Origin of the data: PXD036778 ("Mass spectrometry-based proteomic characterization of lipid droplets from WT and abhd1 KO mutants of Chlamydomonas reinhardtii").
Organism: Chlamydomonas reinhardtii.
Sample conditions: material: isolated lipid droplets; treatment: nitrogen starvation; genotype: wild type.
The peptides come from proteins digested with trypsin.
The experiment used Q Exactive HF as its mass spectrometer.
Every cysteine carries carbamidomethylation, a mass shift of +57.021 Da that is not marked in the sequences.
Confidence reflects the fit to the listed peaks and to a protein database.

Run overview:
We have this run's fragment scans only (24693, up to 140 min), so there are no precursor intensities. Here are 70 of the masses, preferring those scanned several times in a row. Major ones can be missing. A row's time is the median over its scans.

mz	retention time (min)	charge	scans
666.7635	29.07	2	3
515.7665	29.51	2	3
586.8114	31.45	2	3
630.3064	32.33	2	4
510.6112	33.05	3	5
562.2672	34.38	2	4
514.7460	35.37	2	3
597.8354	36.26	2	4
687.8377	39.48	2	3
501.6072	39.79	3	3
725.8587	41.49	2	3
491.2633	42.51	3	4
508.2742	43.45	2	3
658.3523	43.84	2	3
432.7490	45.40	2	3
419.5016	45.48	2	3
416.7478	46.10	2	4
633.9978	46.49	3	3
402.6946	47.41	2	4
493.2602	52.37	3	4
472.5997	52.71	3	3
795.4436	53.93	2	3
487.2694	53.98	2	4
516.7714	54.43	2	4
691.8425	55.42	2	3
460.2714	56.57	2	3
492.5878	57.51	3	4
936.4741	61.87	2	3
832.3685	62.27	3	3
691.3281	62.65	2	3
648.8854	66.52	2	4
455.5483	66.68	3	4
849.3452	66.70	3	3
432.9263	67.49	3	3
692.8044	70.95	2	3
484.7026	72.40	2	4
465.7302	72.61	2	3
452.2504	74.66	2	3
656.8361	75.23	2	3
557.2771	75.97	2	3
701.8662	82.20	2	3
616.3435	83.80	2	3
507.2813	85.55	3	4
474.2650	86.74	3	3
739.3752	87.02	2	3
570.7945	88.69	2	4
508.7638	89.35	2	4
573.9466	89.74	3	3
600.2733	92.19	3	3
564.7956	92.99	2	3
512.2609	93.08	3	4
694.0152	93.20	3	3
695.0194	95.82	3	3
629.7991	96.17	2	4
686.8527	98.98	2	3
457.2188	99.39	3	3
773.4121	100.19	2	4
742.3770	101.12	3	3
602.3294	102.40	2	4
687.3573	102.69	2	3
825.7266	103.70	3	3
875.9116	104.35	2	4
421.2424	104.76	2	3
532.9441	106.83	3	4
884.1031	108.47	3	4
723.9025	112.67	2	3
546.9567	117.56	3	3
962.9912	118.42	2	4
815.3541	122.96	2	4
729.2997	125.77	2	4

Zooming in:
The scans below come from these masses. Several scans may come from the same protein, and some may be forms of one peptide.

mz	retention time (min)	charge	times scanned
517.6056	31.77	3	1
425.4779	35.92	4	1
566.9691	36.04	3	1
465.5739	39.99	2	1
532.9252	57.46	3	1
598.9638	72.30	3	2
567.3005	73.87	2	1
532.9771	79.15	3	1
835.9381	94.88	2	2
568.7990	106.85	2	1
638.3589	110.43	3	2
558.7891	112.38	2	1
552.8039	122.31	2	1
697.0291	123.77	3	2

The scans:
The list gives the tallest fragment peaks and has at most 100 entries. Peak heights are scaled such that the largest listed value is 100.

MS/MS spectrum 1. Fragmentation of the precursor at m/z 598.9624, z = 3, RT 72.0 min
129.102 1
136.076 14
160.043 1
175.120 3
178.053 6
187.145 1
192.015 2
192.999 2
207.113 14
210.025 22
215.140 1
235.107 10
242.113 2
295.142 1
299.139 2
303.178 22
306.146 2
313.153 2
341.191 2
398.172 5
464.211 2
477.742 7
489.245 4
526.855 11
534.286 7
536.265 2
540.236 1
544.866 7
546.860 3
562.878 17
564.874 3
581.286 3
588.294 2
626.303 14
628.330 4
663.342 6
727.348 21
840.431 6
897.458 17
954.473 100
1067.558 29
Peptide call: AYYAASTLGGLTHADQR (0.99)
Assigned peaks: 175.12 -> y1 | 303.18 -> y2 | 489.25 -> y4 | 626.30 -> y5 | 727.35 -> y6 | 840.43 -> y7 | 897.46 -> y8 | 954.47 -> y9 | 477.74 -> y9²⁺ | 1067.56 -> y10 | 534.29 -> y10²⁺ | 628.33 -> y12²⁺ | 235.11 -> b2 | 398.17 -> b3 | 540.24 -> b5 | 207.11 -> a2 | 187.15 -> int. TL-CO | 215.14 -> int. TL | 306.15 -> int. YAA | 136.08 -> imm(Y)

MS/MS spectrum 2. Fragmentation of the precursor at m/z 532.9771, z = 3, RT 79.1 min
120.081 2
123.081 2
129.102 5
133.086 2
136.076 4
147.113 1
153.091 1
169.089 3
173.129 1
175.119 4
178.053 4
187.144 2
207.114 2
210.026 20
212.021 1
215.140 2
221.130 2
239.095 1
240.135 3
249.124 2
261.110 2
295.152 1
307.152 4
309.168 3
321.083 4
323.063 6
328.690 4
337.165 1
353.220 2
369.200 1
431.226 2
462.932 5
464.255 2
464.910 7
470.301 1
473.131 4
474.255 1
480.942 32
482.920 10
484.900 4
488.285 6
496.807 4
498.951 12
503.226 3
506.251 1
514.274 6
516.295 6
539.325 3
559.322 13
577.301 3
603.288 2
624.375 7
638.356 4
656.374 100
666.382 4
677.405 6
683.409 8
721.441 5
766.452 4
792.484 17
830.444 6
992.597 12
Peptide call: SGVTFLSIAHRPALK (0.90)
Assigned peaks: 147.11 -> y1 | 721.44 -> y6 | 792.48 -> y7 | 992.60 -> y9 | 496.81 -> y9²⁺ | 677.41 -> y12²⁺ | 129.10 -> y1-H2O | 488.29 -> y9-NH3²⁺ | 120.08 -> imm(F)
Another precursor seems to contribute: VKVLENM[Oxidation]LPAALER [z=3] - 175.12 -> y1 | 559.32 -> y5 | 656.37 -> y6 | 683.41 -> b6 | 830.44 -> b7

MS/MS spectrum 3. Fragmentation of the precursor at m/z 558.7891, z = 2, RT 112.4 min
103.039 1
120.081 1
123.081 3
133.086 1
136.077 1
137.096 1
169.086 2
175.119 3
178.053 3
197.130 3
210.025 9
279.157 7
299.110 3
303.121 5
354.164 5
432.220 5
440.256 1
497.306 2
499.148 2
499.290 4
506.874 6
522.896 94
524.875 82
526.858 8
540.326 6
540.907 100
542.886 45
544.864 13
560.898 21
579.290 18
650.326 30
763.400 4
Peptide call: [Gln->pyro-Glu]-QIELAFQER (0.90)
Assigned peaks: 175.12 -> y1 | 432.22 -> y3 | 579.29 -> y4 | 650.33 -> y5 | 354.16 -> b3 | 197.13 -> a2 | 120.08 -> imm(F)

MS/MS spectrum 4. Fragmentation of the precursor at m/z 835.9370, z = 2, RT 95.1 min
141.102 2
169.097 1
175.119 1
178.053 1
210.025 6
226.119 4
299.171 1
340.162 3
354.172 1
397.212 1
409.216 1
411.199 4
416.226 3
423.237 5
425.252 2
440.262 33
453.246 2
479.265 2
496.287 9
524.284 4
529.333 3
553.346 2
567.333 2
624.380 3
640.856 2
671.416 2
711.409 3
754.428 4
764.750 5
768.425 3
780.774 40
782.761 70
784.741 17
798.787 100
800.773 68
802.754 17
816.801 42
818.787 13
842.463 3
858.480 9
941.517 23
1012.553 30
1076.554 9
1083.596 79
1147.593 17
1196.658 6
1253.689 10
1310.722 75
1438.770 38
Peptide call: APQGGIAAM[Oxidation]FSALPPAR (0.90)
Assigned peaks: 175.12 -> y1 | 440.26 -> y4 | 553.35 -> y5 | 624.38 -> y6 | 711.41 -> y7 | 858.48 -> y8 | 1076.55 -> y10 | 1147.59 -> y11 | 169.10 -> b2 | 354.17 -> b4 | 411.20 -> b5 | 524.28 -> b6 | 423.24 -> y4-NH3 | 941.52 -> y9-CH4SO | 1012.55 -> y10-CH4SO | 1083.60 -> y11-CH4SO | 1310.72 -> y14-CH4SO | 1438.77 -> y15-CH4SO | 141.10 -> a2 | 496.29 -> a6

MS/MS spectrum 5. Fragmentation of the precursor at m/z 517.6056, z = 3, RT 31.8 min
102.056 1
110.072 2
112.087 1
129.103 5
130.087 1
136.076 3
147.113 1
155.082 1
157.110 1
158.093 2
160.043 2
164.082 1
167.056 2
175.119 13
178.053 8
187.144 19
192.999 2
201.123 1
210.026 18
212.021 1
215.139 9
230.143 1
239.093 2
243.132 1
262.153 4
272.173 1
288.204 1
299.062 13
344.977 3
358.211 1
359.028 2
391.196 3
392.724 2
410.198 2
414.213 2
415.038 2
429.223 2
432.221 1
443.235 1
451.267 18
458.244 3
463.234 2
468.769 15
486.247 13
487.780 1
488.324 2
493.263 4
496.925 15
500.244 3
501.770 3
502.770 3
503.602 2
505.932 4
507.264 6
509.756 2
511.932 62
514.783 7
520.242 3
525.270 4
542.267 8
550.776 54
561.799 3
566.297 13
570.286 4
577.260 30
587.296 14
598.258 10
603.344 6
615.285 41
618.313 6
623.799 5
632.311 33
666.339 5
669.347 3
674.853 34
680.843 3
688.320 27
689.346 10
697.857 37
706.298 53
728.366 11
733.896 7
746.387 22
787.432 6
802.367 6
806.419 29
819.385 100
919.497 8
Peptide call: RGSQGELTRDYIR (0.99)
Assigned peaks: 175.12 -> y1 | 288.20 -> y2 | 451.27 -> y3 | 566.30 -> y4 | 468.77 -> y7²⁺ | 561.80 -> y9²⁺ | 669.35 -> y11²⁺ | 697.86 -> y12²⁺ | 429.22 -> b4 | 486.25 -> b5 | 615.29 -> b6 | 728.37 -> b7 | 493.26 -> b9²⁺ | 550.78 -> b10²⁺ | 632.31 -> b11²⁺ | 157.11 -> y1-H2O | 158.09 -> y1-NH3 | 806.42 -> y6-NH3 | 919.50 -> y7-NH3 | 689.35 -> y12-NH3²⁺ | 598.26 -> b6-NH3 | 542.27 -> b10-NH3²⁺ | 623.80 -> b11-NH3²⁺ | 587.30 -> a6 | 511.93 -> parent-NH3³⁺ | 102.06 -> imm(E) | 112.09 -> imm(R-NH3) | 136.08 -> imm(Y)
Another precursor seems to contribute: TLLEGEESR [z=2] - 215.14 -> b2 | 262.15 -> y2 | 391.20 -> y3 | 577.26 -> y5 | 706.30 -> y6 | 819.39 -> y7

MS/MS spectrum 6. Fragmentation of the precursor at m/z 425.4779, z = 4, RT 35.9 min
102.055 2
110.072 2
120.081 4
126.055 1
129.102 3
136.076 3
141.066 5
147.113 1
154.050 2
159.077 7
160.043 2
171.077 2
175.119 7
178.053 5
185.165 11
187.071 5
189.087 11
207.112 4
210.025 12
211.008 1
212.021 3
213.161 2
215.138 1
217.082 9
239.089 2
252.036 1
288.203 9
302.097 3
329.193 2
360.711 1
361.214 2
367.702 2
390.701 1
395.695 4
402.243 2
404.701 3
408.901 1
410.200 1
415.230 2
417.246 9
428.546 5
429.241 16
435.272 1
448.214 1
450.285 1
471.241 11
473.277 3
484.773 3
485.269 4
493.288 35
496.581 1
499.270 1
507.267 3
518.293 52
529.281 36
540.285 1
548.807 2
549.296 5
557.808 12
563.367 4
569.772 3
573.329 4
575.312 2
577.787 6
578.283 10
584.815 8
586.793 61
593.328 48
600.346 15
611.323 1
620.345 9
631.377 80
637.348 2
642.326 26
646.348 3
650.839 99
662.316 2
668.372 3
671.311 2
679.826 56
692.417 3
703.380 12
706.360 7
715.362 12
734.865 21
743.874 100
Peptide call: LVGEDAEHRELFRK (0.99)
Assigned peaks: 147.11 -> y1 | 450.29 -> y3 | 563.37 -> y4 | 692.42 -> y5 | 493.29 -> y7²⁺ | 329.19 -> y7³⁺ | 557.81 -> y8²⁺ | 593.33 -> y9²⁺ | 650.84 -> y10²⁺ | 715.36 -> y11²⁺ | 743.87 -> y12²⁺ | 529.28 -> y13³⁺ | 213.16 -> b2 | 129.10 -> y1-H2O | 484.77 -> y7-NH3²⁺ | 548.81 -> y8-H2O²⁺ | 549.30 -> y8-NH3²⁺ | 584.82 -> y9-NH3²⁺ | 642.33 -> y10-NH3²⁺ | 706.36 -> y11-H2O²⁺ | 734.87 -> y12-H2O²⁺ | 185.17 -> a2 | 159.08 -> int. GE-CO | 187.07 -> int. GE | 302.10 -> int. GED | 102.06 -> imm(E) | 110.07 -> imm(H) | 120.08 -> imm(F)

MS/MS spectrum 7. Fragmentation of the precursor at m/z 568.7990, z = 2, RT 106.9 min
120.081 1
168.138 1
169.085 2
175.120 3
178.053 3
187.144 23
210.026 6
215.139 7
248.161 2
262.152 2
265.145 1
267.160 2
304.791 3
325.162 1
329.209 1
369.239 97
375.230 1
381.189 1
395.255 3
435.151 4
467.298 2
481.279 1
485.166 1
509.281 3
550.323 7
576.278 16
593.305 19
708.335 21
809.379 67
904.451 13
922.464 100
Peptide call: TLLTDW[Dioxidation]ISR (0.90)
Assigned peaks: 175.12 -> y1 | 262.15 -> y2 | 375.23 -> y3 | 593.31 -> y4 | 708.34 -> y5 | 809.38 -> y6 | 922.46 -> y7 | 215.14 -> b2 | 576.28 -> y4-NH3 | 904.45 -> y7-H2O | 509.28 -> y8-H2O²⁺ | 187.14 -> a2 | 435.15 -> int. TDW[Dioxidation]

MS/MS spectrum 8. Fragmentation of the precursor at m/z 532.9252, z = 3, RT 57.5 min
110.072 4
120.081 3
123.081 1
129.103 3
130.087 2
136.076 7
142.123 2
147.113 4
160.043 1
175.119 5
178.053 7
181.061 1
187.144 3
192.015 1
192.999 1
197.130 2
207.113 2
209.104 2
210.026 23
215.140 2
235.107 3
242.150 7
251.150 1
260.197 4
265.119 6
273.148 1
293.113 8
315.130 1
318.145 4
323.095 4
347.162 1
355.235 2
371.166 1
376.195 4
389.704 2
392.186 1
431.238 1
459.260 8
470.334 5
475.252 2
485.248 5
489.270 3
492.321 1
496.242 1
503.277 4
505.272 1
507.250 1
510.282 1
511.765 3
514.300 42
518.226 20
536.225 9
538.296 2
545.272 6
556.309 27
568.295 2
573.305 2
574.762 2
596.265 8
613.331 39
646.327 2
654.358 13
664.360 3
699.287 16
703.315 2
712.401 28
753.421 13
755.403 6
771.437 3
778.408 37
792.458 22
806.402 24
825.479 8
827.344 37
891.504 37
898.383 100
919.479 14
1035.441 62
Peptide call: LTSFLHAQYCSNR (0.99)
Assigned peaks: 175.12 -> y1 | 376.20 -> y3 | 536.23 -> y4 | 699.29 -> y5 | 827.34 -> y6 | 898.38 -> y7 | 1035.44 -> y8 | 518.23 -> y8²⁺ | 574.76 -> y9²⁺ | 215.14 -> b2 | 197.13 -> b2-H2O | 703.32 -> b12-NH3²⁺ | 187.14 -> a2 | 485.25 -> int. SFLH | 110.07 -> imm(H) | 120.08 -> imm(F) | 136.08 -> imm(Y)

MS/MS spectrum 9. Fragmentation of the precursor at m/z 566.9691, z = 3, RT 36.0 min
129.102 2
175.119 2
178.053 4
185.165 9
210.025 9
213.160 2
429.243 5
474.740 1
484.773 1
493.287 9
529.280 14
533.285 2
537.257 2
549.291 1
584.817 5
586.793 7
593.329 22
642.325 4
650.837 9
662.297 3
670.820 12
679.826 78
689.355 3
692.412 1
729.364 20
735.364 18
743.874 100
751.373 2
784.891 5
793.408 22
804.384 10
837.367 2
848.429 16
The same neutral mass as scan 6, in a different charge state and at about the same time. Recurring here: that scan's b2, y5, y7²⁺, y9²⁺, y10²⁺ and y12²⁺.
Peptide call: LVGEDAEHRELFRK (0.90)
Assigned peaks: 692.41 -> y5 | 493.29 -> y7²⁺ | 593.33 -> y9²⁺ | 650.84 -> y10²⁺ | 743.87 -> y12²⁺ | 793.41 -> y13²⁺ | 213.16 -> b2 | 129.10 -> y1-H2O | 484.77 -> y7-NH3²⁺ | 549.29 -> y8-NH3²⁺ | 584.82 -> y9-NH3²⁺ | 642.33 -> y10-NH3²⁺ | 735.36 -> y12-NH3²⁺ | 784.89 -> y13-NH3²⁺ | 185.17 -> a2

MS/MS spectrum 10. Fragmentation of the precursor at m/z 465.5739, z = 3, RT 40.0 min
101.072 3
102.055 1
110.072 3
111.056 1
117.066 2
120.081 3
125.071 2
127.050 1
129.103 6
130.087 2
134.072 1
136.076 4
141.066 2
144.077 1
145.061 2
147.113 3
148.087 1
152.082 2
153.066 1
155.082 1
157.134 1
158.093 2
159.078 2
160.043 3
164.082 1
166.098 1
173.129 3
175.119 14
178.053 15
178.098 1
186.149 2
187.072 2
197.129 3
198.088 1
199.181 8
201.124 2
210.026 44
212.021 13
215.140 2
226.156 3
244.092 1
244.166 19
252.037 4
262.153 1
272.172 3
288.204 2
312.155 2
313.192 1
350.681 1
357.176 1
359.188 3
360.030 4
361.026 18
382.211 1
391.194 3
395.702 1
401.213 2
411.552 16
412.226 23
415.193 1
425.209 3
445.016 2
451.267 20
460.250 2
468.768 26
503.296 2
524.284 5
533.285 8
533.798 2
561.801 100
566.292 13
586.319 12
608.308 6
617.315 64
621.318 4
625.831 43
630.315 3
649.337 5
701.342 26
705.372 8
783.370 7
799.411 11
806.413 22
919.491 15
Relative to scan 5, the neutral mass is about 156.10 Da lighter. The peaks in common include scan 5's y1, y2, y3, y4, y7²⁺ and y9²⁺.
Peptide call: GSQGELTRDYIR (0.99)
Assigned peaks: 175.12 -> y1 | 288.20 -> y2 | 451.27 -> y3 | 566.29 -> y4 | 412.23 -> y6²⁺ | 468.77 -> y7²⁺ | 533.29 -> y8²⁺ | 561.80 -> y9²⁺ | 625.83 -> y10²⁺ | 145.06 -> b2 | 158.09 -> y1-NH3 | 705.37 -> y5-NH3 | 806.41 -> y6-NH3 | 460.25 -> y7-NH3²⁺ | 524.28 -> y8-H2O²⁺ | 617.32 -> y10-NH3²⁺ | 127.05 -> b2-H2O | 117.07 -> a2 | 159.08 -> int. GE-CO | 187.07 -> int. GE | 197.13 -> int. LT-H2O | 215.14 -> int. LT | 101.07 -> imm(Q) | 102.06 -> imm(E) | 136.08 -> imm(Y)

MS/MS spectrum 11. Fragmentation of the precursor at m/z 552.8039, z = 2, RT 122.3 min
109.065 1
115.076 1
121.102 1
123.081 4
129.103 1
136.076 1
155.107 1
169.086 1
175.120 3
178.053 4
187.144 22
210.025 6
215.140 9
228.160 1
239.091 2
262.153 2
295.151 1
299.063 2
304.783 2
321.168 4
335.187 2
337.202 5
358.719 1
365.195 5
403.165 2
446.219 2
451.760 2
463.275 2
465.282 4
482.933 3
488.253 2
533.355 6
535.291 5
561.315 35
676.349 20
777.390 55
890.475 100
Relative to scan 7, this peptide measures about 31.99 Da lighter. Recurring here: scan 7's b2, y1 and y2. Moved by the same mass: that scan's y4 to 561.32, y5 to 676.35, y6 to 777.39, y7 to 890.48.
Peptide call: TLLTDWISR (0.99)
Assigned peaks: 175.12 -> y1 | 262.15 -> y2 | 561.32 -> y4 | 676.35 -> y5 | 777.39 -> y6 | 890.48 -> y7 | 215.14 -> b2 | 187.14 -> a2 | 403.17 -> int. TDW

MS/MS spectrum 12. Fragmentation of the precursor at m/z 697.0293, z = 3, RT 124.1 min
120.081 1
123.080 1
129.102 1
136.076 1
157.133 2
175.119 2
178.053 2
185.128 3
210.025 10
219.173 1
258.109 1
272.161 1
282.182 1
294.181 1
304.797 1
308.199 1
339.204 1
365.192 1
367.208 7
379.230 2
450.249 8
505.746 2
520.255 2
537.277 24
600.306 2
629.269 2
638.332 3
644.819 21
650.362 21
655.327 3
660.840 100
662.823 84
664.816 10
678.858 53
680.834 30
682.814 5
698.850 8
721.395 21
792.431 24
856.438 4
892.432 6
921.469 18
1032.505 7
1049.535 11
Peptide call: AISPPLAAM[Oxidation]TAQEAALSGAFR (0.99)
Assigned peaks: 175.12 -> y1 | 450.25 -> y4 | 537.28 -> y5 | 650.36 -> y6 | 721.40 -> y7 | 792.43 -> y8 | 921.47 -> y9 | 1049.54 -> y10 | 185.13 -> b2 | 272.16 -> b3 | 520.26 -> y5-NH3 | 1032.51 -> y10-NH3 | 157.13 -> a2 | 282.18 -> int. PLA | 308.20 -> int. PPL | 379.23 -> int. PPLA | 120.08 -> imm(F)

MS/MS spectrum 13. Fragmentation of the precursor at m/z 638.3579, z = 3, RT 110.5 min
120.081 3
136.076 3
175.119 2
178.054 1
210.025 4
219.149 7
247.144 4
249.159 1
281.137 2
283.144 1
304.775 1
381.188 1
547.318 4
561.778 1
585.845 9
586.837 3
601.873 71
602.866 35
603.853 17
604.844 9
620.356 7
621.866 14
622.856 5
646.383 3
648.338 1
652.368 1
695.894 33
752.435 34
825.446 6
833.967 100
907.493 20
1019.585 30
Peptide call: VFYLSQRPYLVTGTLR (0.99)
Assigned peaks: 175.12 -> y1 | 547.32 -> y5 | 646.38 -> y6 | 1019.59 -> y9 | 652.37 -> y11²⁺ | 695.89 -> y12²⁺ | 752.44 -> y13²⁺ | 833.97 -> y14²⁺ | 907.49 -> y15²⁺ | 247.14 -> b2 | 825.45 -> y14-NH3²⁺ | 219.15 -> a2 | 120.08 -> imm(F) | 136.08 -> imm(Y)

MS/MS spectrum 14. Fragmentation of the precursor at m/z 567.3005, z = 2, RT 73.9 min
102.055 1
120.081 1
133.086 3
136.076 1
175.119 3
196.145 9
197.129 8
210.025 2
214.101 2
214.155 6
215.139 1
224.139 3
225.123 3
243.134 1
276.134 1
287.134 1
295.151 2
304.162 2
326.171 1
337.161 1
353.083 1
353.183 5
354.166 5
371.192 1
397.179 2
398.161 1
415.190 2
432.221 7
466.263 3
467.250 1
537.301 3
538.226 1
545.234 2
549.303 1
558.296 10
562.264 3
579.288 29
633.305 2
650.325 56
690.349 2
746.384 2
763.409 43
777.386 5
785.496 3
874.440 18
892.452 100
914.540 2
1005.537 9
Relative to scan 3, this peptide measures about 17.02 Da heavier. Recurring here: that scan's y1, y3, y4 and y5. Shifted by that mass: scan 3's b3 to 371.19.
Peptide call: QIELAFQER (0.99)
Assigned peaks: 175.12 -> y1 | 304.16 -> y2 | 432.22 -> y3 | 579.29 -> y4 | 650.33 -> y5 | 763.41 -> y6 | 892.45 -> y7 | 1005.54 -> y8 | 371.19 -> b3 | 287.13 -> y2-NH3 | 415.19 -> y3-NH3 | 562.26 -> y4-NH3 | 633.31 -> y5-NH3 | 746.38 -> y6-NH3 | 874.44 -> y7-H2O | 224.14 -> b2-H2O | 225.12 -> b2-NH3 | 353.18 -> b3-H2O | 354.17 -> b3-NH3 | 466.26 -> b4-H2O | 467.25 -> b4-NH3 | 537.30 -> b5-H2O | 214.16 -> a2 | 558.30 -> parent-H2O²⁺ | 215.14 -> int. IE-CO | 243.13 -> int. IE | 276.13 -> int. FQ | 102.06 -> imm(E) | 120.08 -> imm(F)

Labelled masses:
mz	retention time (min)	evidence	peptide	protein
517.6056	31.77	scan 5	RGSQGELTRDYIR	ABC transporter domain-containing protein (A0A2K3CWL4)
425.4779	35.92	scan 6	LVGEDAEHRELFRK	ABC transporter domain-containing protein (A0A2K3CWL4)
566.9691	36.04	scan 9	LVGEDAEHRELFRK	ABC transporter domain-containing protein (A0A2K3CWL4)
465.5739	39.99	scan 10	GSQGELTRDYIR	ABC transporter domain-containing protein (A0A2K3CWL4)
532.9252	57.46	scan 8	LTSFLHAQYCSNR	ABC transporter domain-containing protein (A0A2K3CWL4)
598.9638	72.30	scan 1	AYYAASTLGGLTHADQR	ABC transporter domain-containing protein (A0A2K3CWL4)
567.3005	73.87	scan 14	QIELAFQER	ABC transporter domain-containing protein (A0A2K3CWL4)
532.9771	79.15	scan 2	SGVTFLSIAHRPALK	ABC transporter domain-containing protein (A0A2K3CWL4)
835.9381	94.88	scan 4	APQGGIAAM[Oxidation]FSALPPAR	ABC transporter domain-containing protein (A0A2K3CWL4)
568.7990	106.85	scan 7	TLLTDW[Dioxidation]ISR	ABC transporter domain-containing protein (A0A2K3CWL4)
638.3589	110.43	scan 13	VFYLSQRPYLVTGTLR	ABC transporter domain-containing protein (A0A2K3CWL4)
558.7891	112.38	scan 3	[Gln->pyro-Glu]-QIELAFQER	ABC transporter domain-containing protein (A0A2K3CWL4)
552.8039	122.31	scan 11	TLLTDWISR	ABC transporter domain-containing protein (A0A2K3CWL4)
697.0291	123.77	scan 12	AISPPLAAM[Oxidation]TAQEAALSGAFR	ABC transporter domain-containing protein (A0A2K3CWL4)

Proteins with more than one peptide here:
- Scans 1, 2, 3, 4, 5, 6, 7, 8, 9, 10, 11, 12, 13 and 14: 11 peptides of ABC transporter domain-containing protein (CHLRE_15g637761v5, A0A2K3CWL4). These scans cover residues 2-18, 112-120, 164-202, 260-280, 385-397, 439-452, 555-570 and 687-701 of its 786 residues.